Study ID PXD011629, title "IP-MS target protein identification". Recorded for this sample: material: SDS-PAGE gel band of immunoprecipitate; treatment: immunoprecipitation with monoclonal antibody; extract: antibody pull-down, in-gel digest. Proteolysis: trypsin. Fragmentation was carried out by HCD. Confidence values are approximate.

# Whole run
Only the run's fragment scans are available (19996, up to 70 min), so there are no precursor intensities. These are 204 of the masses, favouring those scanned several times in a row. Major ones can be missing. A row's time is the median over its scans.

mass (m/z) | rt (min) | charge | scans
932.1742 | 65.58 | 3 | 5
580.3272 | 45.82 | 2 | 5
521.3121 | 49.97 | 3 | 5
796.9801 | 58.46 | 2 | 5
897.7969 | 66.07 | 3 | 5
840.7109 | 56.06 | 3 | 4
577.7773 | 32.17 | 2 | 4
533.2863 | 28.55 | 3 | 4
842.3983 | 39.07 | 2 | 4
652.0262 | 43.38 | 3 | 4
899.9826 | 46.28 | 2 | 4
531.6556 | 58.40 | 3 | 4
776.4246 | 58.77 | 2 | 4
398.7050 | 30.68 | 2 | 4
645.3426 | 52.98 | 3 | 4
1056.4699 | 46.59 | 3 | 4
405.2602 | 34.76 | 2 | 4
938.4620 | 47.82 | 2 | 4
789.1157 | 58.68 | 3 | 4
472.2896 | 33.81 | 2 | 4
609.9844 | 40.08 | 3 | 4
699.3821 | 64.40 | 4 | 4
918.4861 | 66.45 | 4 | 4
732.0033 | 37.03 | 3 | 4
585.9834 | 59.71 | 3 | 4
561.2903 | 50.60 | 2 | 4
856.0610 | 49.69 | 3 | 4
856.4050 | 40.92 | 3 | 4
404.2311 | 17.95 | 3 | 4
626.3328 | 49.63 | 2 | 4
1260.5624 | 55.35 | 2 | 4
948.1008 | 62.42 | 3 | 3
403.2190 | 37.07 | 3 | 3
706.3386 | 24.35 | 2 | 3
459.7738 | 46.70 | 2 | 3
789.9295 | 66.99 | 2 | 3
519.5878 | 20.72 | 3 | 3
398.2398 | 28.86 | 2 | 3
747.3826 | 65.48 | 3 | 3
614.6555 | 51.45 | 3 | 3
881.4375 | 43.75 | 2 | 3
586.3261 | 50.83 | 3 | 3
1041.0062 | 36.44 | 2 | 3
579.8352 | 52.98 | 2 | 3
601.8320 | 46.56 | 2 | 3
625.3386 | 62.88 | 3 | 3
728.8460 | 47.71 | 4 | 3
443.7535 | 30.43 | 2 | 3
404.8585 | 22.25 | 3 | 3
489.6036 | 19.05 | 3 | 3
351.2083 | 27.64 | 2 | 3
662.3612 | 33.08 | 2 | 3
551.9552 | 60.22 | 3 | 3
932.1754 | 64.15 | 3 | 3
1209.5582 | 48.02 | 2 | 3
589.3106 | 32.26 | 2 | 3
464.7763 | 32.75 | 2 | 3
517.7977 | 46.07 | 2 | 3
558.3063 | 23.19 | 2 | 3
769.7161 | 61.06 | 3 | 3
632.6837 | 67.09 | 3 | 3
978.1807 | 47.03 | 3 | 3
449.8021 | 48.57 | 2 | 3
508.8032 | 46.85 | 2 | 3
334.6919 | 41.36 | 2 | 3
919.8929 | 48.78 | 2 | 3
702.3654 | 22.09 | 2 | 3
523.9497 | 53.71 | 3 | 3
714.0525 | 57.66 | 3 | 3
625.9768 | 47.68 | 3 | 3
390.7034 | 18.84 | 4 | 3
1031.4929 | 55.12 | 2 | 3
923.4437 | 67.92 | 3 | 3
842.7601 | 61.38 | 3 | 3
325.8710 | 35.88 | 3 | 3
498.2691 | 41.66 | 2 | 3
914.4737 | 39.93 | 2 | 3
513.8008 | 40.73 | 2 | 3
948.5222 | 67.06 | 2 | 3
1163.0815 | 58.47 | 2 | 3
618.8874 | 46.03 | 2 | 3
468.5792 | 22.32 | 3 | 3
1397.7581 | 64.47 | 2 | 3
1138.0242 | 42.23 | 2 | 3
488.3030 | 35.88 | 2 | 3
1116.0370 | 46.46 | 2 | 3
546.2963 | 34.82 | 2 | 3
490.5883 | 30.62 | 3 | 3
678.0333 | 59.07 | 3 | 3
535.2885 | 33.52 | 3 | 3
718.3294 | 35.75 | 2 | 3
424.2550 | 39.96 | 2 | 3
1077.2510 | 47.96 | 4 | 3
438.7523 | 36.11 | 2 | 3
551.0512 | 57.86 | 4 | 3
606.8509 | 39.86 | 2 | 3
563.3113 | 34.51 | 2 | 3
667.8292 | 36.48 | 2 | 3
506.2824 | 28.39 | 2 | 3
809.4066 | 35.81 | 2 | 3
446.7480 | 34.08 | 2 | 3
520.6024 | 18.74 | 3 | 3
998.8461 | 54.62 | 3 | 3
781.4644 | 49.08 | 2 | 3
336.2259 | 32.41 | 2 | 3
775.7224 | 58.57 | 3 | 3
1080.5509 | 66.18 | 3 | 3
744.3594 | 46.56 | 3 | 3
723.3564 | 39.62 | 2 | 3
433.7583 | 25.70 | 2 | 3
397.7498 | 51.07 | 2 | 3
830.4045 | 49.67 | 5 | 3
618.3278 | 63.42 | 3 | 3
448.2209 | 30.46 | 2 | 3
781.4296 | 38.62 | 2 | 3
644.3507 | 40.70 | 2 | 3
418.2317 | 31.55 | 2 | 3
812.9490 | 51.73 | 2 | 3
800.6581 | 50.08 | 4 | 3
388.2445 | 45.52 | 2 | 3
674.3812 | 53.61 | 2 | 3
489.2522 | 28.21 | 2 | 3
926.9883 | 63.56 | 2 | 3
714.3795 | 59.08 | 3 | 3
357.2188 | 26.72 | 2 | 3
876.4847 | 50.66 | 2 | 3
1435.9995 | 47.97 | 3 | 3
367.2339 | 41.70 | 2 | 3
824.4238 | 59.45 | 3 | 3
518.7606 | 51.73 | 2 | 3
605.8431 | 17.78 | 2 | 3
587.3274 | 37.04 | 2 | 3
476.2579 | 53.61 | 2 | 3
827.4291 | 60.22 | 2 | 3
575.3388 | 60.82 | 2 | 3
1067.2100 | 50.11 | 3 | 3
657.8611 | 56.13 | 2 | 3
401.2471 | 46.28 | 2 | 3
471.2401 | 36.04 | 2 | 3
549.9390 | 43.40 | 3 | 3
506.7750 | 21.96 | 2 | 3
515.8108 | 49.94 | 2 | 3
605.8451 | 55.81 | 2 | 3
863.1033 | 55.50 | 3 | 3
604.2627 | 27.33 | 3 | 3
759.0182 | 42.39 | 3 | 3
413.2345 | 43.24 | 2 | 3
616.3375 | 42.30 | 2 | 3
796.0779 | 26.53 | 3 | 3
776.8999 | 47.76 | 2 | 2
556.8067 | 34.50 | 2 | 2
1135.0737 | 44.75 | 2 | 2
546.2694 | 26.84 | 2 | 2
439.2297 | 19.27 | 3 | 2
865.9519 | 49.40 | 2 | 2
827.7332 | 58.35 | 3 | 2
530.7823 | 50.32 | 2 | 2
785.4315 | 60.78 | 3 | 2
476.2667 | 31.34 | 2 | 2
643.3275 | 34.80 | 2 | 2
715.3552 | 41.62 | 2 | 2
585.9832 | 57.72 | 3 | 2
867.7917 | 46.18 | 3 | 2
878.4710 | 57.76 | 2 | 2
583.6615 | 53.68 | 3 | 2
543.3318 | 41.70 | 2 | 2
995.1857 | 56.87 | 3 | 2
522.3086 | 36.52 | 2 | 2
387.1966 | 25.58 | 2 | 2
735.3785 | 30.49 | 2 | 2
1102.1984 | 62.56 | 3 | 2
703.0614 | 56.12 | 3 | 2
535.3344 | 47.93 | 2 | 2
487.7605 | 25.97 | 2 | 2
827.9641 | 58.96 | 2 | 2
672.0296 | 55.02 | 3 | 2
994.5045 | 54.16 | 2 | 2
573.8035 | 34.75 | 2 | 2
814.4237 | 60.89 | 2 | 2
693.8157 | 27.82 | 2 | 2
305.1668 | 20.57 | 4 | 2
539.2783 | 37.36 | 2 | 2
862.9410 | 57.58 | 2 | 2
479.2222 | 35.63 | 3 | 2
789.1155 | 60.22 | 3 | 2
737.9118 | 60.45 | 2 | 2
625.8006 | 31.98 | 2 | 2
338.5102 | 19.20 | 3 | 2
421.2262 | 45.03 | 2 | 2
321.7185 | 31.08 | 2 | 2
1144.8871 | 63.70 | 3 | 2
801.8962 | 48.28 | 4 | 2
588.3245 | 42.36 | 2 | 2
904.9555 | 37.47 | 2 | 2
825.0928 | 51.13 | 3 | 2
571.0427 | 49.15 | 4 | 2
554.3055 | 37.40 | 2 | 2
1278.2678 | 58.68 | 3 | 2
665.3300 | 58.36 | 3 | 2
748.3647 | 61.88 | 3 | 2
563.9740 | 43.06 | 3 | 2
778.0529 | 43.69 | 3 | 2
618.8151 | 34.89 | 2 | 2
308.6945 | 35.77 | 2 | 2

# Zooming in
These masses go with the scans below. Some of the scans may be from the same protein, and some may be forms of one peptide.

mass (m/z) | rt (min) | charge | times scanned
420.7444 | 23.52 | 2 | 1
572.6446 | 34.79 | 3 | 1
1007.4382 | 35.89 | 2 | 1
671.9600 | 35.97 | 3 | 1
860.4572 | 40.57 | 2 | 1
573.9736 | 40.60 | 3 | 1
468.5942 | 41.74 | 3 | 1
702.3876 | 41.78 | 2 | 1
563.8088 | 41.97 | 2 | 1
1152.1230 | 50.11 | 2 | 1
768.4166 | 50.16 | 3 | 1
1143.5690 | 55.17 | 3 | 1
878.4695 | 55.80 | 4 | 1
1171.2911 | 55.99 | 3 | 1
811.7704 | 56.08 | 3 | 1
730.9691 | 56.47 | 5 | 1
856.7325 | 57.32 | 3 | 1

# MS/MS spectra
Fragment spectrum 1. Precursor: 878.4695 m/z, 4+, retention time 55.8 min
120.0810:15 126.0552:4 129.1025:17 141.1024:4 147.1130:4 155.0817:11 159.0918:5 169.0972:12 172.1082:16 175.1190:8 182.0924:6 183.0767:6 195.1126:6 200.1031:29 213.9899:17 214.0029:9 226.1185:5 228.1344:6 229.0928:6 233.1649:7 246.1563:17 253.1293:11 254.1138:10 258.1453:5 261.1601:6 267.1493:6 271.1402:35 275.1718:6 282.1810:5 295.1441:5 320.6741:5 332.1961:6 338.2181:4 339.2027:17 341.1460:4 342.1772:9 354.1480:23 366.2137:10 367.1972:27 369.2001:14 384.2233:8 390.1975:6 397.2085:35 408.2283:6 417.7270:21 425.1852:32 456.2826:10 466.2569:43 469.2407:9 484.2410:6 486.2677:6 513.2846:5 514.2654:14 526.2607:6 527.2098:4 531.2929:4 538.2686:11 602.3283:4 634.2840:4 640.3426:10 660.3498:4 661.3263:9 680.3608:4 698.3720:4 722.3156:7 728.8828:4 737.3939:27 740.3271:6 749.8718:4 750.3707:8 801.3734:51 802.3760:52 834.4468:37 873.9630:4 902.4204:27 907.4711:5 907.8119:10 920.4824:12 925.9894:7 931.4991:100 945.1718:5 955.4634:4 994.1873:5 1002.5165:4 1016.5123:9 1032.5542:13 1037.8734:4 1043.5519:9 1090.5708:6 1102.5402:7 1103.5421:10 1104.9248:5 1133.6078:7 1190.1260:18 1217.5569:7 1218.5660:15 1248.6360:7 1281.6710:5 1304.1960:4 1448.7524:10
Fragment annotation: 175.1190 = y1+ +R; 246.1563 = y2+ +A; 640.3426 = y6+; 320.6741 = y6++; 737.3939 = y7+ +P; 369.2001 = y7++; 834.4468 = y8+ +P; 417.7270 = y8++; 931.4991 = y9+ +P; 466.2569 = y9++; 728.8828 = y15++; 925.9894 = y19++; 1032.5542 = y21++ +GR; 1190.1260 = y24++ +SLD; 907.4711 = y27+++ +NNI; 945.1718 = y28+++ +L; 994.1873 = y29+++ +F; 200.1031 = b2+ +QA; 271.1402 = b3+ +A; 384.2233 = b4+ +L; 531.2929 = b5+ +F; 1133.6078 = b22++; 526.2607 = y5-NH3+; 182.0924 = b2-H2O+; 183.0767 = b2-NH3+; 253.1293 = b3-H2O+; 254.1138 = b3-NH3+; 366.2137 = b4-H2O+; 367.1972 = b4-NH3+; 513.2846 = b5-H2O+; 514.2654 = b5-NH3+; 660.3498 = b6-H2O+; 1281.6710 = b25-H2O++; 172.1082 = a2+; 873.9630 = p-H2O++++; 141.1024 = PA-CO internal; 155.0817 = GP internal; 169.0972 = PA internal; 195.1126 = PP internal; 228.1344 = LN internal; 229.0928 = NN internal; 233.1649 = LF-CO internal; 258.1453 = EK internal; 261.1601 = LF internal; 267.1493 = FF-CO internal; 295.1441 = FF internal; 332.1961 = ALF internal; 341.1460 = PGGE internal; 342.1772 = LNN internal; 408.2283 = LFF internal; 469.2407 = PGGEK internal; 486.2677 = PPPPP internal; 120.0810 = immonium F; 907.8119 = y27+++ 13C
Peptide: QAALFFLNNISLDGRPPSLGPGGEKPPPPPAEAR
Conf.: 0.99
From: CDK5 and ABL1 enzyme substrate 2 (CABLES2, Q9BTV7, Homo sapiens)

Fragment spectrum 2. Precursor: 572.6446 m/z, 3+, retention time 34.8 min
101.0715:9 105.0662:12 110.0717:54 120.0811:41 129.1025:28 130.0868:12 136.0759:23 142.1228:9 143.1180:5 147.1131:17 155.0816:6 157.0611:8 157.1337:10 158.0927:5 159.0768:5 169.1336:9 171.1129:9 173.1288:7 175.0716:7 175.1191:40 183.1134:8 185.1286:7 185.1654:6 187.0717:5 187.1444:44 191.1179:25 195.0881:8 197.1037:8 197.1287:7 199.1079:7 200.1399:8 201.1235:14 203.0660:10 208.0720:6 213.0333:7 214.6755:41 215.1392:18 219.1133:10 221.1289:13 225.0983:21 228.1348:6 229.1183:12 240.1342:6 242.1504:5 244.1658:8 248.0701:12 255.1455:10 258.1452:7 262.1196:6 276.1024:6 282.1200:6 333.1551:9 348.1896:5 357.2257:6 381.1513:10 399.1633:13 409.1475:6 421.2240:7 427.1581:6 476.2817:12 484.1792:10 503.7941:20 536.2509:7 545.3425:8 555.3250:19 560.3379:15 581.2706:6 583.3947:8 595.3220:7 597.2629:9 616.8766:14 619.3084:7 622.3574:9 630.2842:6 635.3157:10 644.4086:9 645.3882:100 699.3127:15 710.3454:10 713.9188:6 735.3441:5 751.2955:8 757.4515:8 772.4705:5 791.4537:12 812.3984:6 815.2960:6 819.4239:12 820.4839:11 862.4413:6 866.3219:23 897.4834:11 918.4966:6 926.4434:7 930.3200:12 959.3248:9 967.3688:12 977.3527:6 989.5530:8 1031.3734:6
Fragment annotation: 175.1191 = y1+ +R; 555.3250 = y5+; 503.7941 = y9++; 560.3379 = y10++ +L; 616.8766 = y11++ +L; 645.3882 = y12++ +G; 713.9188 = y13++ +H; 476.2817 = y13+++; 203.0660 = b2+ +SD; 427.1581 = b4+ +SH; 484.1792 = b5+ +G; 597.2629 = b6+ +L; 710.3454 = b7+ +L; 158.0927 = y1-NH3+; 255.1455 = y2-NH3+; 221.1289 = y4-NH3++; 791.4537 = y7-NH3+; 989.5530 = y9-NH3+; 409.1475 = b4-H2O+; 175.0716 = a2+; 399.1633 = a4+; 282.1200 = SHG internal; 110.0717 = immonium H
Peptide: SDSHGLLPTPRPSVPR
Conf.: 0.99
From: CDK5 and ABL1 enzyme substrate 2 (CABLES2, Q9BTV7, Homo sapiens)

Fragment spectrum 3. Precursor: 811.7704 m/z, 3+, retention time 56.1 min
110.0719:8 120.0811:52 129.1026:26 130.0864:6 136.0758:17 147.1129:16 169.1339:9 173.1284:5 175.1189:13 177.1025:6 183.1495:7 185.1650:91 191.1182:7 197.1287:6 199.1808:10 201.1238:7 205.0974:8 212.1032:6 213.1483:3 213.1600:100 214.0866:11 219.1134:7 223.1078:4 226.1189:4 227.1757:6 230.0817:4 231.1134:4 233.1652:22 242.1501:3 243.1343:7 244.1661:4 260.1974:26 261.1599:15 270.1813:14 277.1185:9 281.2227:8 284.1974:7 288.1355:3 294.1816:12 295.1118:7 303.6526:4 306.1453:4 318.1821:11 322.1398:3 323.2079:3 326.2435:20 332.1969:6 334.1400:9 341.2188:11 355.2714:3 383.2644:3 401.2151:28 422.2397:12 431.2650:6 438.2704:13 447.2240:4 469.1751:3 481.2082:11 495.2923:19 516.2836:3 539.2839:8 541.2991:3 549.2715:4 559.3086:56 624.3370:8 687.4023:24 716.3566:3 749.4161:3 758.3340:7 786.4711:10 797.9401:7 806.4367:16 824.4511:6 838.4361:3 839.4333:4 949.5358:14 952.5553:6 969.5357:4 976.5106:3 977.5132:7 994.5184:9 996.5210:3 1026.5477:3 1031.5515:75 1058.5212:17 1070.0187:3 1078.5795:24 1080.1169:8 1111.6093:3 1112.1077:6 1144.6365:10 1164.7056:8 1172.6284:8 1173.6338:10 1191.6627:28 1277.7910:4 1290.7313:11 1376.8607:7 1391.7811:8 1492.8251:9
Fragment annotation: 147.1129 = y1+ +K; 260.1974 = y2+ +L; 559.3086 = y5+ +PSD; 687.4023 = y6+ +K; 786.4711 = y7+ +V; 949.5358 = y8+ +Y; 1078.5795 = y9+ +E; 1191.6627 = y10+ +I; 1290.7313 = y11+ +V; 1391.7811 = y12+ +T; 1492.8251 = y13+ +T; 213.1600 = b2+ +VL; 326.2435 = b3+ +I; 129.1026 = y1-H2O+; 130.0864 = y1-NH3+; 541.2991 = y5-H2O+; 185.1650 = a2+; 173.1284 = TV-CO internal; 191.1182 = FA-CO internal; 199.1808 = LI-CO internal; 201.1238 = TV internal; 219.1134 = FA internal; 227.1757 = LI internal; 233.1652 = IF-CO internal; 243.1343 = IE internal; 261.1599 = IF internal; 288.1355 = FAS-H2O internal; 306.1453 = FAS internal; 322.1398 = ASY internal; 332.1969 = IFA internal; 469.1751 = ASYM[Oxidation] internal; 120.0811 = immonium F; 136.0758 = immonium Y
Peptide: VLIFASYM[Oxidation]TTVIEYVKPSDLK
Conf.: 0.99
From: CDK5 and ABL1 enzyme substrate 2 (CABLES2, Q9BTV7, Homo sapiens)

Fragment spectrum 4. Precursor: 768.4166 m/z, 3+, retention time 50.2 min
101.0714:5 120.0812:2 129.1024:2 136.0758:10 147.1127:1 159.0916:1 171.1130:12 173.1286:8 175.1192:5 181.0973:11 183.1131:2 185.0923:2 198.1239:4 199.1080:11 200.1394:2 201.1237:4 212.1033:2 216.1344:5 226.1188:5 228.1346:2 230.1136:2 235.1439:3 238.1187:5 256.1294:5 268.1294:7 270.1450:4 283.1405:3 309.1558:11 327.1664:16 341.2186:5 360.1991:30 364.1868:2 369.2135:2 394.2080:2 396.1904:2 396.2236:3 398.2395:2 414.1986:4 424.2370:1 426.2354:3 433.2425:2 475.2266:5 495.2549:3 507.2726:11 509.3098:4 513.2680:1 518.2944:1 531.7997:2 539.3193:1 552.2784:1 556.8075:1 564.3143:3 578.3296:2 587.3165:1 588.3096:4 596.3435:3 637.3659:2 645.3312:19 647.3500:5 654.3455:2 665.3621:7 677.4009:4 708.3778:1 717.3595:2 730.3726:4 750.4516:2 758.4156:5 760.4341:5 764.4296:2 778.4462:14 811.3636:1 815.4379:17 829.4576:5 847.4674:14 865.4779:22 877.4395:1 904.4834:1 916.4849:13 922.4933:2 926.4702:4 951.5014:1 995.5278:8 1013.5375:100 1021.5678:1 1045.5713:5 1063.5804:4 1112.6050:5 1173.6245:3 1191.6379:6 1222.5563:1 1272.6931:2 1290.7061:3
Fragment annotation: 175.1192 = y1+ +R; 360.1991 = y3+ +GQ; 475.2266 = y4+ +D; 238.1187 = y4++; 588.3096 = y5+ +L; 645.3312 = y6+ +G; 758.4156 = y7+ +L; 815.4379 = y8+ +G; 916.4849 = y9+ +T; 1013.5375 = y10+ +P; 507.2726 = y10++; 1112.6050 = y11+ +V; 556.8075 = y11++; 199.1080 = b2+ +TP; 270.1450 = b3+ +A; 495.2549 = b5+ +PQ; 552.2784 = b6+ +G; 665.3621 = b7+ +L; 778.4462 = b8+ +L; 865.4779 = b9+ +S; 1063.5804 = b11+ +PT; 1191.6379 = b12+ +Q; 1290.7061 = b13+ +V; 995.5278 = y10-H2O+; 181.0973 = b2-H2O+; 647.3500 = b7-H2O+; 760.4341 = b8-H2O+; 847.4674 = b9-H2O+; 1045.5713 = b11-H2O+; 1173.6245 = b12-H2O+; 1272.6931 = b13-H2O+; 171.1130 = a2+; 637.3659 = a7+; 750.4516 = a8+; 173.1286 = LS-CO internal; 183.1131 = LS-H2O internal; 185.0923 = SP internal; 198.1239 = PQ-CO internal; 200.1394 = QV-CO internal; 201.1237 = LS internal; 212.1033 = TQ-H2O internal; 226.1188 = PQ internal; 228.1346 = QV internal; 230.1136 = TQ internal; 256.1294 = PTG internal; 283.1405 = PQG internal; 309.1558 = PTQ-H2O internal; 327.1664 = PTQ internal; 341.2186 = GLGL internal; 369.2135 = PTGL internal; 394.2080 = PAPQ internal; 396.2236 = PQGL internal; 414.1986 = SPTQ internal; 426.2354 = PTQV internal; 509.3098 = PQGLL internal; 539.3193 = PTGLGL internal; 564.3143 = PAPQGL internal; 596.3435 = PQGLLS internal; 101.0714 = immonium Q
Peptide: TPAPQGLLSPTQVPTGLGLDGQR
Conf.: 0.99
From: CDK5 and ABL1 enzyme substrate 2 (CABLES2, Q9BTV7, Homo sapiens)

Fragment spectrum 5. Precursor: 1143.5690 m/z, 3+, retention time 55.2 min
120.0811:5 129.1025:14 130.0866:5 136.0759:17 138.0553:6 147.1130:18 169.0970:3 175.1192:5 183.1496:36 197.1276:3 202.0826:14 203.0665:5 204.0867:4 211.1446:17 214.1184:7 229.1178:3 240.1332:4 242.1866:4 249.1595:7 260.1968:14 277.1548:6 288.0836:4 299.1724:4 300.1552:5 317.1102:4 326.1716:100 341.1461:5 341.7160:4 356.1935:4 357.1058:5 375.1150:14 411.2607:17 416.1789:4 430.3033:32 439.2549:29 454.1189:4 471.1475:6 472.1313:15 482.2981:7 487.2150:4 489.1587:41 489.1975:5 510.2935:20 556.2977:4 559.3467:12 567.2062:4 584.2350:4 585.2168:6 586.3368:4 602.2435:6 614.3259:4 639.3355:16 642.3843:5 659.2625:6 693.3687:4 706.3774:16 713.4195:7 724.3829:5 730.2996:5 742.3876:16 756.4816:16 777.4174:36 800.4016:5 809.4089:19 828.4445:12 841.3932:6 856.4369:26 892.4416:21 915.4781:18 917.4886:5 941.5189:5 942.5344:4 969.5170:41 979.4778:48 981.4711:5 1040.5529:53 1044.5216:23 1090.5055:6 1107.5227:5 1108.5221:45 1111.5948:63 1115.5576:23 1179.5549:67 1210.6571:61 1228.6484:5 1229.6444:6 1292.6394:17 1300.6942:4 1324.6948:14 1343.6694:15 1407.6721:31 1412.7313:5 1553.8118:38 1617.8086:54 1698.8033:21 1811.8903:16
Fragment annotation: 147.1130 = y1+ +K; 260.1968 = y2+ +L; 430.3033 = y4+ +GL; 559.3467 = y5+ +E; 706.3774 = y6+ +M[Oxidation]; 777.4174 = y7+ +A; 892.4416 = y8+ +D; 979.4778 = y9+ +S; 1108.5221 = y10+ +E; 1179.5549 = y11+ +A; 1292.6394 = y12+ +L; 1407.6721 = y13+ +D; 1617.8086 = y15+ +PL; 809.4089 = y15++; 277.1548 = b2+ +YL; 614.3259 = b5+ +LSH; 742.3876 = b7+ +GA; 856.4369 = b8+ +N; 969.5170 = b9+ +I; 1040.5529 = b10+ +A; 1111.5948 = b11+ +A; 556.2977 = b11++; 1210.6571 = b12+ +V; 1324.6948 = b13+ +N; 1698.8033 = b17+; 1811.8903 = b18+ +L; 129.1025 = y1-H2O+; 130.0866 = y1-NH3+; 242.1866 = y2-H2O+; 642.3843 = y6-CH4SO+; 713.4195 = y7-CH4SO+; 828.4445 = y8-CH4SO+; 915.4781 = y9-CH4SO+; 1044.5216 = y10-CH4SO+; 1090.5055 = y10-H2O+; 1115.5576 = y11-CH4SO+; 1228.6484 = y12-CH4SO+; 1343.6694 = y13-CH4SO+; 1553.8118 = y15-CH4SO+; 800.4016 = y15-H2O++; 724.3829 = b7-H2O+; 841.3932 = b17-NH3++; 249.1595 = a2+; 586.3368 = a5+; 941.5189 = a9+; 183.1496 = LP-CO internal; 202.0826 = NS internal; 203.0665 = SD internal; 211.1446 = LP internal; 214.1184 = VN internal; 229.1178 = DL internal; 288.0836 = DGD internal; 299.1724 = ANI internal; 300.1552 = DLA internal; 317.1102 = NSD internal; 326.1716 = DLP internal; 356.1935 = GANI internal; 375.1150 = SDGD internal; 416.1789 = VNSD internal; 439.2549 = DLPL internal; 510.2935 = PLDLA internal; 639.3355 = PLDLAE internal; 136.0759 = immonium Y; 1229.6444 = y12-CH4SO+ 13C
Peptide: YLLSHGANIAAVNSDGDLPLDLAESDAM[Oxidation]EGLLK
Conf.: 0.99
From: Protein phosphatase 1 regulatory subunit 12C (PPP1R12C, Q9BZL4, Homo sapiens)

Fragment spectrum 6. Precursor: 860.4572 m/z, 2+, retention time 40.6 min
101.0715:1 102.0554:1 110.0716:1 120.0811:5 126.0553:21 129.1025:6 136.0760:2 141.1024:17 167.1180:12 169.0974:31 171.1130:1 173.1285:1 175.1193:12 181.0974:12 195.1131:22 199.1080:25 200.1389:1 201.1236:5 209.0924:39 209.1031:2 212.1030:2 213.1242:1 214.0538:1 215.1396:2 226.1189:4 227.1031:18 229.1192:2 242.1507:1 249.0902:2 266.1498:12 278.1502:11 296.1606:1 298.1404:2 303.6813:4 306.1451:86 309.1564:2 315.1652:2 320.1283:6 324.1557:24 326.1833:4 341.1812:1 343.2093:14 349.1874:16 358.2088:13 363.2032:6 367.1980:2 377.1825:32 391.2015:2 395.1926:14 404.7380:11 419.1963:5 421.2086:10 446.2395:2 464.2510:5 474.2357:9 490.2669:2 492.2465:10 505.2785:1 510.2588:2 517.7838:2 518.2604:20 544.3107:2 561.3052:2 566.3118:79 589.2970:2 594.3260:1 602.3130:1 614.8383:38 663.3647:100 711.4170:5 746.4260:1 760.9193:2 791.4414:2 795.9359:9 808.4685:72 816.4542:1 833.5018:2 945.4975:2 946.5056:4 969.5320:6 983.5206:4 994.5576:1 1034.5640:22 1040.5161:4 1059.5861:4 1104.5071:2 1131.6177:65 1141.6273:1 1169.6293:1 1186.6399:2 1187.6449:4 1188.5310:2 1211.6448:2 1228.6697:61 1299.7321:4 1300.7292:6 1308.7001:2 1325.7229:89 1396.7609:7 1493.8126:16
Fragment annotation: 175.1193 = y1+ +R; 343.2093 = y3+ +PA; 711.4170 = y7+; 808.4685 = y8+ +P; 404.7380 = y8++; 1034.5640 = y10+ +PE; 517.7838 = y10++; 1131.6177 = y11+ +P; 566.3118 = y11++; 1228.6697 = y12+ +P; 614.8383 = y12++; 1325.7229 = y13+ +P; 663.3647 = y13++; 1396.7609 = y14+ +A; 1493.8126 = y15+ +P; 795.9359 = y16++ +P; 227.1031 = b2+ +EP; 324.1557 = b3+ +P; 395.1926 = b4+ +A; 492.2465 = b5+ +P; 589.2970 = b6+ +P; 326.1833 = y3-NH3+; 791.4414 = y8-NH3+; 1211.6448 = y12-NH3+; 1308.7001 = y13-NH3+; 209.0924 = b2-H2O+; 306.1451 = b3-H2O+; 377.1825 = b4-H2O+; 474.2357 = b5-H2O+; 102.0554 = a1+; 199.1080 = a2+; 296.1606 = a3+; 367.1980 = a4+; 464.2510 = a5+; 561.3052 = a6+; 141.1024 = PA-CO internal; 167.1180 = PP-CO internal; 169.0974 = PA internal; 171.1130 = GL internal; 195.1131 = PP internal; 266.1498 = PPA internal; 363.2032 = PPAP internal; 421.2086 = PPPE internal; 518.2604 = PPPPE internal
Peptide: EPPAPPPPEPPTGLPAR
Conf.: 0.99
From: CDK5 and ABL1 enzyme substrate 2 (CABLES2, Q9BTV7, Homo sapiens)
Probably co-isolated: LSVGAVSSKPTTPTIATPQTVSVPNK [z=3] - 201.1236 = b2+; 358.2088 = y3+; 544.3107 = y5+; 969.5320 = y9+; 1141.6273 = y11+

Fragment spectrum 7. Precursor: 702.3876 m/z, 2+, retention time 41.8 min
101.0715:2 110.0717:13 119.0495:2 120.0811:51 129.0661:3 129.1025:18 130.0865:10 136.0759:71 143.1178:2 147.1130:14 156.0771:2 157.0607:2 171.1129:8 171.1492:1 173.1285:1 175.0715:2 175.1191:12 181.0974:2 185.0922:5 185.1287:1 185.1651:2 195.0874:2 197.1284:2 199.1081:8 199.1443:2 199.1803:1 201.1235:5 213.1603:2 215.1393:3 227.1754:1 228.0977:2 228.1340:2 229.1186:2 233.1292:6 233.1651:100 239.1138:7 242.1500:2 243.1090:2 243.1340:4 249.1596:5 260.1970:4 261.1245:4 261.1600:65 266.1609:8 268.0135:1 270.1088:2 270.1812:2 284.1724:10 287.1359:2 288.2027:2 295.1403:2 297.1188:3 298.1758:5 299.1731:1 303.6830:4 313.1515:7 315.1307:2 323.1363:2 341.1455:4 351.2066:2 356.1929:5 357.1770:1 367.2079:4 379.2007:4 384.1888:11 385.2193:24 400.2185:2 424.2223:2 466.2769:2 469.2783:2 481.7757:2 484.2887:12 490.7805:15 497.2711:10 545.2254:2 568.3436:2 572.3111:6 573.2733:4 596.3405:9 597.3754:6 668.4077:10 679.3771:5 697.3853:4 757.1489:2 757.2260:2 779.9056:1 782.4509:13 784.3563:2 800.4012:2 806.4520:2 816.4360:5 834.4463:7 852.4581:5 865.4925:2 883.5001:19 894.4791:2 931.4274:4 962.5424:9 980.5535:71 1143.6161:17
Fragment annotation: 147.1130 = y1+ +K; 284.1724 = y2+ +H; 385.2193 = y3+ +T; 484.2887 = y4+ +V; 597.3754 = y5+ +L; 668.4077 = y6+ +A; 782.4509 = y7+ +N; 883.5001 = y8+ +T; 980.5535 = y9+ +P; 490.7805 = y9++; 1143.6161 = y10+ +Y; 572.3111 = y10++; 261.1600 = b2+ +FL; 424.2223 = b3+ +Y; 129.1025 = y1-H2O+; 130.0865 = y1-NH3+; 266.1609 = y2-H2O+; 367.2079 = y3-H2O+; 466.2769 = y4-H2O+; 865.4925 = y8-H2O+; 962.5424 = y9-H2O+; 481.7757 = y9-H2O++; 233.1651 = a2+; 171.1129 = PT-CO internal; 173.1285 = VT-CO internal; 181.0974 = PT-H2O internal; 185.1287 = AL internal; 185.1651 = LV-CO internal; 199.1081 = PT internal; 201.1235 = VT internal; 213.1603 = LV internal; 233.1292 = YP-CO internal; 239.1138 = TH internal; 261.1245 = YP internal; 287.1359 = TNA internal; 295.1403 = PTN-H2O internal; 299.1731 = NAL internal; 313.1515 = PTN internal; 384.1888 = PTNA internal; 400.2185 = TNAL internal; 497.2711 = PTNAL internal; 596.3405 = PTNALV internal; 110.0717 = immonium H; 120.0811 = immonium F; 136.0759 = immonium Y
Peptide: FLYPTNALVTHK
Conf.: 0.99
From: CDK5 and ABL1 enzyme substrate 2 (CABLES2, Q9BTV7, Homo sapiens)

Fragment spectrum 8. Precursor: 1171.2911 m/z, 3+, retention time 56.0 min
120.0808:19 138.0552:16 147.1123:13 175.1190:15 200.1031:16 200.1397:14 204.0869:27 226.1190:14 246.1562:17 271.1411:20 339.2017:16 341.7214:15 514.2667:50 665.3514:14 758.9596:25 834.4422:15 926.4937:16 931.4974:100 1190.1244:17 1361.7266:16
Fragment annotation: 175.1190 = y1+ +R; 246.1562 = y2+ +A; 834.4422 = y8+; 931.4974 = y9+ +P; 1190.1244 = y24++; 200.1031 = b2+ +QA; 271.1411 = b3+ +A; 514.2667 = b5-NH3+; 120.0808 = immonium F
Peptide: QAALFFLNNISLDGRPPSLGPGGEKPPPPPAEAR with an M+1 precursor
Conf.: 0.60
From: CDK5 and ABL1 enzyme substrate 2 (CABLES2, Q9BTV7, Homo sapiens), if the peptide is right

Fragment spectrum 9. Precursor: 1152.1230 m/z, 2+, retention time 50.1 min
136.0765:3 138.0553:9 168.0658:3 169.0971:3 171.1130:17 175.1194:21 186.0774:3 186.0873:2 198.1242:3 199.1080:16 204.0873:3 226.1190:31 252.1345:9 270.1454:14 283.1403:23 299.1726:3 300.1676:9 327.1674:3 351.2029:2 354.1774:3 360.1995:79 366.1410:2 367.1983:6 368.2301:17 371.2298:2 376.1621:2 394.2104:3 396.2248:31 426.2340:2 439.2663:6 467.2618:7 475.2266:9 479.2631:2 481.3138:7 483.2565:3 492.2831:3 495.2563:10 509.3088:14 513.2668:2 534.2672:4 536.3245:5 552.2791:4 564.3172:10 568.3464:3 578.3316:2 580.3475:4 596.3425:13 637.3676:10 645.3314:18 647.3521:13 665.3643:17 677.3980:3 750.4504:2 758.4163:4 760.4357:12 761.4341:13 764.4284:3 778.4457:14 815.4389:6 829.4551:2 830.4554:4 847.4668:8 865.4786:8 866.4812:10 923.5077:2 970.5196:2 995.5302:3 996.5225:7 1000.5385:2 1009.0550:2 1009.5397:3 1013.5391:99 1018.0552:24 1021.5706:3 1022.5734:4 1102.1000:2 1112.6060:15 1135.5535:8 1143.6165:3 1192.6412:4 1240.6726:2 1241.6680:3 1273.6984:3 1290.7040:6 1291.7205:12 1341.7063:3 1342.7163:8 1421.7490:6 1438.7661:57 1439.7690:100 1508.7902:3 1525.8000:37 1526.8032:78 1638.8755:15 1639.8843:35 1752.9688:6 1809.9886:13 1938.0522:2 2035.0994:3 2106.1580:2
The same neutral mass as scan 4, at another charge and at about the same time. The peaks in common include that scan's y1+, y3+, y4+, y6+, y7+, y8+, y10+ and y11+.
Fragment annotation: 175.1194 = y1+ +R; 360.1995 = y3+ +GQ; 475.2266 = y4+ +D; 645.3314 = y6+ +GL; 758.4163 = y7+ +L; 815.4389 = y8+ +G; 1013.5391 = y10+ +PT; 1112.6060 = y11+ +V; 1240.6726 = y12+ +Q; 1341.7063 = y13+ +T; 1438.7661 = y14+ +P; 1525.8000 = y15+ +S; 1638.8755 = y16+ +L; 199.1080 = b2+ +TP; 270.1454 = b3+ +A; 367.1983 = b4+ +P; 495.2563 = b5+ +Q; 552.2791 = b6+ +G; 665.3643 = b7+ +L; 778.4457 = b8+ +L; 865.4786 = b9+ +S; 1290.7040 = b13+; 995.5302 = y10-H2O+; 1421.7490 = y14-NH3+; 252.1345 = b3-H2O+; 534.2672 = b6-H2O+; 647.3521 = b7-H2O+; 760.4357 = b8-H2O+; 847.4668 = b9-H2O+; 171.1130 = a2+; 467.2618 = a5+; 637.3676 = a7+; 750.4504 = a8+; 1143.6165 = p-NH3++; 169.0971 = PA internal; 186.0873 = QG internal; 198.1242 = PQ-CO internal; 226.1190 = PQ internal; 283.1403 = PQG internal; 299.1726 = QGL internal; 327.1674 = PTQ internal; 354.1774 = APQG internal; 371.2298 = GLLS internal; 394.2104 = PAPQ internal; 396.2248 = PQGL internal; 426.2340 = PTQV internal; 509.3088 = PQGLL internal; 564.3172 = PAPQGL internal; 596.3425 = PQGLLS internal
Peptide: TPAPQGLLSPTQVPTGLGLDGQR
Conf.: 0.99
From: CDK5 and ABL1 enzyme substrate 2 (CABLES2, Q9BTV7, Homo sapiens)

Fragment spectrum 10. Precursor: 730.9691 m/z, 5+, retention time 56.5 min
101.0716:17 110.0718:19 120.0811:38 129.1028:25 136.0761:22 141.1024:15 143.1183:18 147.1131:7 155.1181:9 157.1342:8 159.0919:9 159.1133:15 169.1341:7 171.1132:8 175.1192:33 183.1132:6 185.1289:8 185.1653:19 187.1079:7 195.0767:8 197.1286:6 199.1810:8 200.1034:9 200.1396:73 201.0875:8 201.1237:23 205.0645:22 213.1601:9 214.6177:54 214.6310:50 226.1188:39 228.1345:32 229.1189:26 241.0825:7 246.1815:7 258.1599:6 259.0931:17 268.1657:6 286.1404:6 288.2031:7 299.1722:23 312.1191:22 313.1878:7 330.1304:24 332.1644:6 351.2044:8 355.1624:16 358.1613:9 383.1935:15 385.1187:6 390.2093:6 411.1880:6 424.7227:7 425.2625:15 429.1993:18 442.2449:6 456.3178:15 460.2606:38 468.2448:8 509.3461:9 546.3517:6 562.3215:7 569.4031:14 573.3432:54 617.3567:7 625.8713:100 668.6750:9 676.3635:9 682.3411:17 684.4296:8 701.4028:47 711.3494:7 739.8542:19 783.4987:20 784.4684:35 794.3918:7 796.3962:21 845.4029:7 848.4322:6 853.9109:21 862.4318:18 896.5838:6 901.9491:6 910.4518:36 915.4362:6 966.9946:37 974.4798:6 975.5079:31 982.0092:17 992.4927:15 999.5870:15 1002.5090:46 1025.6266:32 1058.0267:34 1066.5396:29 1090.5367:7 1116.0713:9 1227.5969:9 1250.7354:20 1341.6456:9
Fragment annotation: 175.1192 = y1+ +R; 288.2031 = y2+ +L; 425.2625 = y3+ +H; 562.3215 = y4+ +H; 676.3635 = y5+ +N; 862.4318 = y7+ +GE; 975.5079 = y8+ +L; 1090.5367 = y9+ +D; 1227.5969 = y10+ +H; 1341.6456 = y11+ +N; 739.8542 = y12++ +H; 796.3962 = y13++ +L; 853.9109 = y14++ +D; 910.4518 = y15++ +I; 966.9946 = y16++ +L; 1002.5090 = y17++ +A; 668.6750 = y17+++; 1066.5396 = y18++ +Q; 1116.0713 = y19++ +V; 460.2606 = b4+; 573.3432 = b5+ +I; 701.4028 = b6+ +Q; 351.2044 = b6++; 848.4322 = b7+ +M[Oxidation]; 424.7227 = b7++; 992.4927 = b9+ +GS; 845.4029 = y7-NH3+; 1058.0267 = y18-NH3++; 442.2449 = b4-H2O+; 509.3461 = b5-CH4SO+; 974.4798 = b9-H2O+; 286.1404 = DLG internal; 299.1722 = AVQ internal; 312.1191 = EEA-H2O internal; 313.1878 = QAL internal; 330.1304 = EEA internal; 332.1644 = M[Oxidation]AL internal; 358.1613 = VEE internal; 429.1993 = VEEA internal; 101.0716 = immonium Q; 110.0718 = immonium H
Peptide: KM[Oxidation]ALIQM[Oxidation]GSVEEAVQALIDLHNHDLGENHHLR
Conf.: 0.99
From: Polypyrimidine tract-binding protein 1 (PTBP1, P26599, Homo sapiens)

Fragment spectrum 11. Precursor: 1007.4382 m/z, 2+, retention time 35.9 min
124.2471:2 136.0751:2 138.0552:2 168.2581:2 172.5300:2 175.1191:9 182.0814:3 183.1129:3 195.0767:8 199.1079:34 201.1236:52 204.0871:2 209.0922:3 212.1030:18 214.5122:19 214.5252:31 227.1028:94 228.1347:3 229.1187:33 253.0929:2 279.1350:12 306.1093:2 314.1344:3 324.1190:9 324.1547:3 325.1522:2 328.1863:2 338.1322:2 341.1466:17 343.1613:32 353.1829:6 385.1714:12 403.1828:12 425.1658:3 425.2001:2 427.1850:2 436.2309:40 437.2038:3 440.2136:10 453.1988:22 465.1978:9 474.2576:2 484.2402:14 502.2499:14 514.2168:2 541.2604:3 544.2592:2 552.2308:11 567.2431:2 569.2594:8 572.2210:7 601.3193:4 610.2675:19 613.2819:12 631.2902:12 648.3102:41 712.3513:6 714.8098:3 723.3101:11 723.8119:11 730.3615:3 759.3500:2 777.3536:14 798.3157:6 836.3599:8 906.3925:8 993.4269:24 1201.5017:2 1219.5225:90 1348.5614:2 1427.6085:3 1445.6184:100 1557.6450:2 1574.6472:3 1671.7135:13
Fragment annotation: 175.1191 = y1+ +R; 436.2309 = y4+ +GGF; 648.3102 = y6+ +PD; 777.3536 = y7+ +E; 906.3925 = y8+ +E; 993.4269 = y9+ +S; 1219.5225 = y11+ +PE; 610.2675 = y11++; 1348.5614 = y12+ +E; 1445.6184 = y13+ +P; 723.3101 = y13++; 1574.6472 = y14+ +E; 1671.7135 = y15+ +P; 836.3599 = y15++; 229.1187 = b2+ +DL; 343.1613 = b3+ +N; 440.2136 = b4+ +P; 569.2594 = b5+ +E; 1201.5017 = y11-H2O+; 1427.6085 = y13-H2O+; 1557.6450 = y14-NH3+; 325.1522 = b3-H2O+; 552.2308 = b5-NH3+; 201.1236 = a2+; 541.2604 = a5+; 199.1079 = PE-CO internal; 209.0922 = PE-H2O internal; 212.1030 = NP internal; 227.1028 = PE internal; 228.1347 = LN internal; 314.1344 = PES internal; 324.1547 = PEP internal; 341.1466 = NPE internal; 453.1988 = PEPE internal; 572.2210 = PESEE internal; 723.8119 = y13++ 13C
Peptide: DLNPEPEPESEEPDGGFR
Conf.: 0.99
From: Protein phosphatase 1 regulatory subunit 12C (PPP1R12C, Q9BZL4, Homo sapiens)

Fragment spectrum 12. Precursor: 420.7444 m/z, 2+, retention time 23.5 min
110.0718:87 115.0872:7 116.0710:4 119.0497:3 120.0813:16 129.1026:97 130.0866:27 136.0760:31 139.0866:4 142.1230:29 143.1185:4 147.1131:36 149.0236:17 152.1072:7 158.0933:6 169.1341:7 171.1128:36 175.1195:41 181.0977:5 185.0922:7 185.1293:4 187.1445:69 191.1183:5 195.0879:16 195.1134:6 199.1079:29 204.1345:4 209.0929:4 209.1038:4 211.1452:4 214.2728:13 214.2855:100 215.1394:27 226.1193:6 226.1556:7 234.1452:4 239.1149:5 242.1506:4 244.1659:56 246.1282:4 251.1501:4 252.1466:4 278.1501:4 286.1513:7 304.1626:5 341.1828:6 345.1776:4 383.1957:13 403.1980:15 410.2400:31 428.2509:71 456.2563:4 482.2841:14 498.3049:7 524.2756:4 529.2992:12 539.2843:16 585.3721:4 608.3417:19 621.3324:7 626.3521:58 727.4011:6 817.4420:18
Fragment annotation: 147.1131 = y1+ +K; 244.1659 = y2+ +P; 428.2509 = y4+ +PS; 529.2992 = y5+ +T; 626.3521 = y6+ +P; 727.4011 = y7+ +T; 215.1394 = b2+ +IT; 129.1026 = y1-H2O+; 130.0866 = y1-NH3+; 226.1556 = y2-H2O+; 410.2400 = y4-H2O+; 608.3417 = y6-H2O+; 187.1445 = a2+; 383.1957 = PTPS internal
Peptide: ITPTPSPK
Conf.: 0.99
From: Protein phosphatase 1 regulatory subunit 12C (PPP1R12C, Q9BZL4, Homo sapiens)

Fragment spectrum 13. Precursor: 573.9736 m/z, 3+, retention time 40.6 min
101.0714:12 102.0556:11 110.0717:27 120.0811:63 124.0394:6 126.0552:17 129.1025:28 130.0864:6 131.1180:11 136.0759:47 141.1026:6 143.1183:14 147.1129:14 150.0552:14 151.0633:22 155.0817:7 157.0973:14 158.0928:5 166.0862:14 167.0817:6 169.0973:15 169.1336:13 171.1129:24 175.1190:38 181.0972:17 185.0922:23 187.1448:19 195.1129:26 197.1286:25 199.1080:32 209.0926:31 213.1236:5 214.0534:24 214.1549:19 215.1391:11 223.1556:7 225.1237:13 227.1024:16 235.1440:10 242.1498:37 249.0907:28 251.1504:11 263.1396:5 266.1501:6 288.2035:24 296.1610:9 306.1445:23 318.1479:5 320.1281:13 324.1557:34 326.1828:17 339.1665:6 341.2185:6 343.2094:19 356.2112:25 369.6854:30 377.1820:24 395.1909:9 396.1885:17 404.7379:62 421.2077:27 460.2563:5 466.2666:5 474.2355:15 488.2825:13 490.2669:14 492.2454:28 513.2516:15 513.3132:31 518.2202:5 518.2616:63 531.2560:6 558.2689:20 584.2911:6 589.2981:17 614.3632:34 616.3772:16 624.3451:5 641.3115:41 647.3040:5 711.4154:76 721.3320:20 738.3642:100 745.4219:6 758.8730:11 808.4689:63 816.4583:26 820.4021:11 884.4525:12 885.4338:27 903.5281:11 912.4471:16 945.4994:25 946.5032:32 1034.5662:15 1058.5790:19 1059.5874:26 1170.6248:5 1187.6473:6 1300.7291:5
The same neutral mass as scan 6, in a different charge state and at about the same time. Recurring here: scan 6's b5+, b6+, y1+, y3+, y7+, y8+, y8++ and y10+.
Fragment annotation: 175.1190 = y1+ +R; 343.2094 = y3+ +PA; 513.3132 = y5+ +GL; 614.3632 = y6+ +T; 711.4154 = y7+ +P; 356.2112 = y7++; 808.4689 = y8+ +P; 404.7379 = y8++; 1034.5662 = y10+ +PE; 227.1024 = b2+ +EP; 324.1557 = b3+ +P; 395.1909 = b4+ +A; 492.2454 = b5+ +P; 589.2981 = b6+ +P; 912.4471 = b9+ +PPE; 158.0928 = y1-NH3+; 326.1828 = y3-NH3+; 460.2563 = y9-H2O++; 209.0926 = b2-H2O+; 306.1445 = b3-H2O+; 377.1820 = b4-H2O+; 474.2355 = b5-H2O+; 102.0556 = a1+; 199.1080 = a2+; 296.1610 = a3+; 884.4525 = a9+; 266.1501 = PPA internal; 421.2077 = PPPE internal; 466.2666 = PPTGL internal; 518.2616 = PPPPE internal
Peptide: EPPAPPPPEPPTGLPAR
Conf.: 0.99
From: CDK5 and ABL1 enzyme substrate 2 (CABLES2, Q9BTV7, Homo sapiens)
Probably co-isolated: QLGGGYYVFPGASHNR [z=3] - 242.1498 = b2+; 513.2516 = y4+; 584.2911 = y5+; 641.3115 = y6+; 738.3642 = y7+; 885.4338 = y8+

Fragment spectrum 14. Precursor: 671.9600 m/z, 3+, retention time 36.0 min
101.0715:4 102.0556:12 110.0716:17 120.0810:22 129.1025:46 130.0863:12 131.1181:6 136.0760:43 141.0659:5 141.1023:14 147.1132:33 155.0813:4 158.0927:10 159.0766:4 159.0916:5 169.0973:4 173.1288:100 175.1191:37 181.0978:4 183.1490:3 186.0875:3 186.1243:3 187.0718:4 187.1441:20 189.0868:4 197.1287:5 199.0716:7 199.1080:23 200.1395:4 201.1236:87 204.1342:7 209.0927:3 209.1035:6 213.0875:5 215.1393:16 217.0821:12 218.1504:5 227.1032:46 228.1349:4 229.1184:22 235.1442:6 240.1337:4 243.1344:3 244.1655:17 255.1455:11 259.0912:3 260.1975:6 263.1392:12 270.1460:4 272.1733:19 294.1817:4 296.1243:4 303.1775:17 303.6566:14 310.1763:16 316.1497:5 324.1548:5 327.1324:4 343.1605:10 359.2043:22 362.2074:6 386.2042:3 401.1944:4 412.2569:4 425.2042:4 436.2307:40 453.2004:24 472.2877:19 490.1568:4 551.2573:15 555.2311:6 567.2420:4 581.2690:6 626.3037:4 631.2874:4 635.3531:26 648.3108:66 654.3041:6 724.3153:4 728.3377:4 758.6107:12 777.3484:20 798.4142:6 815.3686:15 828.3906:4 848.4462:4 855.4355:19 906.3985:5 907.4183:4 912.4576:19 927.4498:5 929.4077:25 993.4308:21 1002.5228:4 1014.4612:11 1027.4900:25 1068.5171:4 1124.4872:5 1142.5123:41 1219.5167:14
The same neutral mass as scan 11, at another charge and at about the same time. Recurring here: that scan's b3+, y1+, y4+, y6+, y7+, y8+, y9+ and y11+.
Fragment annotation: 175.1191 = y1+ +R; 436.2307 = y4+ +GGF; 551.2573 = y5+ +D; 648.3108 = y6+ +P; 777.3484 = y7+ +E; 906.3985 = y8+ +E; 993.4308 = y9+ +S; 1219.5167 = y11+ +PE; 229.1184 = b2+ +DL; 343.1605 = b3+ +N; 158.0927 = y1-NH3+; 631.2874 = y6-NH3+; 316.1497 = y6-NH3++; 201.1236 = a2+; 324.1548 = PEP internal; 327.1324 = PDGG internal; 453.2004 = PEPE internal; 102.0556 = immonium E; 120.0810 = immonium F
Peptide: DLNPEPEPESEEPDGGFR
Conf.: 0.99
From: Protein phosphatase 1 regulatory subunit 12C (PPP1R12C, Q9BZL4, Homo sapiens)

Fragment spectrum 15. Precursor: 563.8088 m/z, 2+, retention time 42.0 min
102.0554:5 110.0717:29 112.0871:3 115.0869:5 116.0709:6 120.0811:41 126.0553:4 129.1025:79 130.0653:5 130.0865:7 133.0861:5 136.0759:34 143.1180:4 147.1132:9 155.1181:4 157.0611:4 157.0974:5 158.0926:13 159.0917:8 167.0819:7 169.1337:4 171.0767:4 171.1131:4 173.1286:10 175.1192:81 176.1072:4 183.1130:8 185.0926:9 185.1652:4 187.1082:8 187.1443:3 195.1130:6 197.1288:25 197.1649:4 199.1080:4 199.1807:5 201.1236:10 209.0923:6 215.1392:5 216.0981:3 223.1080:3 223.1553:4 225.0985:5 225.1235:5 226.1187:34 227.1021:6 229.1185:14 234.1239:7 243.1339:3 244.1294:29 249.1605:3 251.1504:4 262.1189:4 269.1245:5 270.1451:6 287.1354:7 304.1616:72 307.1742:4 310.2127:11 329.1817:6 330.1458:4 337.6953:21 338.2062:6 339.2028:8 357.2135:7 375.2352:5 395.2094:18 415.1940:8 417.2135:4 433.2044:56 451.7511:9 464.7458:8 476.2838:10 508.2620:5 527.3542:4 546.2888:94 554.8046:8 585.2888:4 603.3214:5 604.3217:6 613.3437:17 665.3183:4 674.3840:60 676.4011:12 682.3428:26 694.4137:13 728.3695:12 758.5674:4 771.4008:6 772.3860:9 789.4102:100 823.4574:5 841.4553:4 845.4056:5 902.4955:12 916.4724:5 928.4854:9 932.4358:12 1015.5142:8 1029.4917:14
Fragment annotation: 175.1192 = y1+ +R; 304.1616 = y2+ +E; 433.2044 = y3+ +E; 546.2888 = y4+ +L; 674.3840 = y5+ +K; 337.6953 = y5++; 789.4102 = y6+ +D; 395.2094 = y6++; 902.4955 = y7+ +I; 451.7511 = y7++; 225.1235 = b2+ +[Gln->pyro-Glu]-QL; 338.2062 = b3+ +I; 694.4137 = b6+ +DKL; 823.4574 = b7+ +E; 158.0926 = y1-NH3+; 287.1354 = y2-NH3+; 415.1940 = y3-H2O+; 329.1817 = y5-NH3++; 771.4008 = y6-H2O+; 772.3860 = y6-NH3+; 676.4011 = b6-H2O+; 197.1288 = a2+; 310.2127 = a3+; 554.8046 = p-H2O++; 201.1236 = ID-CO internal; 215.1392 = LE-CO internal; 229.1185 = ID internal; 243.1339 = LE internal; 244.1294 = DK internal; 357.2135 = IDK internal; 102.0554 = immonium E; 112.0871 = immonium R-NH3
Peptide: [Gln->pyro-Glu]-QLIDKLEER
Conf.: 0.99
From: CDK5 and ABL1 enzyme substrate 2 (CABLES2, Q9BTV7, Homo sapiens)

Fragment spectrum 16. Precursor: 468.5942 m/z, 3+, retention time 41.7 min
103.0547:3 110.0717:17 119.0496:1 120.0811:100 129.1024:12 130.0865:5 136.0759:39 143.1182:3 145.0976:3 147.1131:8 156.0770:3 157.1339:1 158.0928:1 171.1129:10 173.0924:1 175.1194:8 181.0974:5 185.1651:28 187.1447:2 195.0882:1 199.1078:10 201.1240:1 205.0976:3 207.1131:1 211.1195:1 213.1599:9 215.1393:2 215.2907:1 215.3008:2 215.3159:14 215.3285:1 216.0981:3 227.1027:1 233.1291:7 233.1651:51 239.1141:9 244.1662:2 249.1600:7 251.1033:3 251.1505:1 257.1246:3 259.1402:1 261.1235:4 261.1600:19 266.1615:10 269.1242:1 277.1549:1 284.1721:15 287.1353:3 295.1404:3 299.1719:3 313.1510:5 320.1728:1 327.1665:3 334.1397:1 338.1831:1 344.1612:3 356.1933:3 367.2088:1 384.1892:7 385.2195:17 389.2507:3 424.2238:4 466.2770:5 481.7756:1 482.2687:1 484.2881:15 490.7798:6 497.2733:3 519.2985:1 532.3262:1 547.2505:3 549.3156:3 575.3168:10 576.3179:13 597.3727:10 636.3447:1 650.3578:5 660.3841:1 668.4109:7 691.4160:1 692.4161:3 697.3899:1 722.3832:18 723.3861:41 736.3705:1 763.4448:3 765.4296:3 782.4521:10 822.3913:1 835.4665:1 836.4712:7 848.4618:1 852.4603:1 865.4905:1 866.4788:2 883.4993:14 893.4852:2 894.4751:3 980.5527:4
The same neutral mass as scan 7, at another charge and at about the same time. The peaks in common include that scan's y3+, y4+, y5+, y6+, y7+, y8+, y9+ and y9++.
Fragment annotation: 147.1131 = y1+ +K; 284.1721 = y2+ +H; 385.2195 = y3+ +T; 484.2881 = y4+ +V; 597.3727 = y5+ +L; 668.4109 = y6+ +A; 782.4521 = y7+ +N; 883.4993 = y8+ +T; 980.5527 = y9+ +P; 490.7798 = y9++; 261.1600 = b2+ +FL; 424.2238 = b3+ +Y; 736.3705 = b6+ +PTN; 129.1024 = y1-H2O+; 130.0865 = y1-NH3+; 266.1615 = y2-H2O+; 367.2088 = y3-H2O+; 466.2770 = y4-H2O+; 765.4296 = y7-NH3+; 865.4905 = y8-H2O+; 866.4788 = y8-NH3+; 481.7756 = y9-H2O++; 482.2687 = y9-NH3++; 233.1651 = a2+; 171.1129 = PT-CO internal; 181.0974 = PT-H2O internal; 185.1651 = LV-CO internal; 199.1078 = PT internal; 201.1240 = VT internal; 211.1195 = TH-CO internal; 213.1599 = LV internal; 216.0981 = TN internal; 233.1291 = YP-CO internal; 239.1141 = TH internal; 249.1600 = LY-CO internal; 261.1235 = YP internal; 269.1242 = TNA-H2O internal; 277.1549 = LY internal; 287.1353 = TNA internal; 295.1404 = PTN-H2O internal; 299.1719 = NAL internal; 313.1510 = PTN internal; 320.1728 = VTH-H2O internal; 338.1831 = VTH internal; 384.1892 = PTNA internal; 497.2733 = PTNAL internal; 110.0717 = immonium H; 120.0811 = immonium F; 136.0759 = immonium Y
Peptide: FLYPTNALVTHK
Conf.: 0.99
From: CDK5 and ABL1 enzyme substrate 2 (CABLES2, Q9BTV7, Homo sapiens)

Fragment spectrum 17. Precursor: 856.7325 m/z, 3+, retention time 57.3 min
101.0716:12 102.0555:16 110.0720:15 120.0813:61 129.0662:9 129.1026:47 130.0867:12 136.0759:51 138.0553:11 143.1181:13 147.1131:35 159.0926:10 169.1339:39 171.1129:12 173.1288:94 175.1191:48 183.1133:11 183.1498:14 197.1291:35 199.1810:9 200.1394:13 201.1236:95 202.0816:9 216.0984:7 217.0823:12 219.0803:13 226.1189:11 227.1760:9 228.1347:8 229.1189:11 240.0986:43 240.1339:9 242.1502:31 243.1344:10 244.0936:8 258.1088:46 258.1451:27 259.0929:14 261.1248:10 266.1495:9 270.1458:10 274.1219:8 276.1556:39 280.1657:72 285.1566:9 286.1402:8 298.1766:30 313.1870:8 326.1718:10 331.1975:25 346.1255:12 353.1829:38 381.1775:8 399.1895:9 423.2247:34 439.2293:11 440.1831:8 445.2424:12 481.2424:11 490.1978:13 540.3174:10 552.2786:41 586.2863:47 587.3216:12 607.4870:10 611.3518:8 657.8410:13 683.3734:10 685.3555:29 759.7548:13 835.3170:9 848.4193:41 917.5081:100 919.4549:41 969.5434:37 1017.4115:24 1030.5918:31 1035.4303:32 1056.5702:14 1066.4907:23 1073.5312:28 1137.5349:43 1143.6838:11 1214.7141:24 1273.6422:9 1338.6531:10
Fragment annotation: 147.1131 = y1+ +K; 276.1556 = y2+ +E; 423.2247 = y3+ +F; 586.2863 = y4+ +Y; 685.3555 = y5+ +V; 848.4193 = y6+ +Y; 919.4549 = y7+ +A; 1066.4907 = y8+ +M[Oxidation]; 1137.5349 = y9+ +A; 201.1236 = b2+ +SL; 1035.4303 = b9+; 129.1026 = y1-H2O+; 130.0867 = y1-NH3+; 258.1451 = y2-H2O+; 1073.5312 = y9-CH4SO+; 1273.6422 = y11-CH4SO+; 183.1133 = b2-H2O+; 270.1458 = b3-H2O+; 399.1895 = b4-H2O+; 1017.4115 = b9-H2O+; 173.1288 = a2+; 280.1657 = PVT-H2O internal; 298.1766 = PVT internal; 326.1718 = EPV internal; 346.1255 = SEE internal; 440.1831 = YFE internal; 490.1978 = EC[Carbamidomethyl]SL internal; 102.0555 = immonium E; 120.0813 = immonium F; 136.0759 = immonium Y
Peptide: SLSEEC[Carbamidomethyl]SLEPVTVAM[Oxidation]AYVYFEK
Conf.: 0.99
From: CDK5 and ABL1 enzyme substrate 2 (CABLES2, Q9BTV7, Homo sapiens)
Probably co-isolated: EQLQALIPYVLNPSK [z=2] - 258.1088 = b2+; 331.1975 = y3+; 445.2424 = y4+; 683.3734 = b6+; 917.5081 = y8+; 1030.5918 = y9+; 1056.5702 = b9+; 1143.6838 = y10+; 1214.7141 = y11+

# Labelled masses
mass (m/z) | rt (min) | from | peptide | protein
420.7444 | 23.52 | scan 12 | ITPTPSPK | PPP1R12C
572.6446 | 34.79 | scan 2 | SDSHGLLPTPRPSVPR | CABLES2
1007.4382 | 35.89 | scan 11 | DLNPEPEPESEEPDGGFR | PPP1R12C
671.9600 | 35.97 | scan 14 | DLNPEPEPESEEPDGGFR | PPP1R12C
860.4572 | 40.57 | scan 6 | EPPAPPPPEPPTGLPAR | CABLES2
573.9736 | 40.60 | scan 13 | EPPAPPPPEPPTGLPAR | CABLES2
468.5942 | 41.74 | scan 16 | FLYPTNALVTHK | CABLES2
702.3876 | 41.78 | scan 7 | FLYPTNALVTHK | CABLES2
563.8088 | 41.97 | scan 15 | [Gln->pyro-Glu]-QLIDKLEER | CABLES2
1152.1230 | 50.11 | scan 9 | TPAPQGLLSPTQVPTGLGLDGQR | CABLES2
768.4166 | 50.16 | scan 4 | TPAPQGLLSPTQVPTGLGLDGQR | CABLES2
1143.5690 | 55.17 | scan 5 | YLLSHGANIAAVNSDGDLPLDLAESDAM[Oxidation]EGLLK | PPP1R12C
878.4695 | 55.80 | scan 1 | QAALFFLNNISLDGRPPSLGPGGEKPPPPPAEAR | CABLES2
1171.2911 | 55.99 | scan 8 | QAALFFLNNISLDGRPPSLGPGGEKPPPPPAEAR with an M+1 precursor (uncertain) | CABLES2, if the peptide is right
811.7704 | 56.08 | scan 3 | VLIFASYM[Oxidation]TTVIEYVKPSDLK | CABLES2
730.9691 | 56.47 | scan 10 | KM[Oxidation]ALIQM[Oxidation]GSVEEAVQALIDLHNHDLGENHHLR | PTBP1
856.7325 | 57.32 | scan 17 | SLSEEC[Carbamidomethyl]SLEPVTVAM[Oxidation]AYVYFEK | CABLES2

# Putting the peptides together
- Scans 1, 2, 3, 4, 6, 7, 9, 13, 15, 16 and 17: 8 peptides of CDK5 and ABL1 enzyme substrate 2 (CABLES2, Q9BTV7, Homo sapiens). These scans cover residues 46-119, 245-272, 321-341, 371-392 and 429-437 of its 478 residues. Scan 8 may belong here too.
- Scans 5, 11, 12 and 14: 3 peptides of Protein phosphatase 1 regulatory subunit 12C (PPP1R12C, Q9BZL4, Homo sapiens). These scans cover residues 152-184, 471-478 and 667-684 of its 782 residues.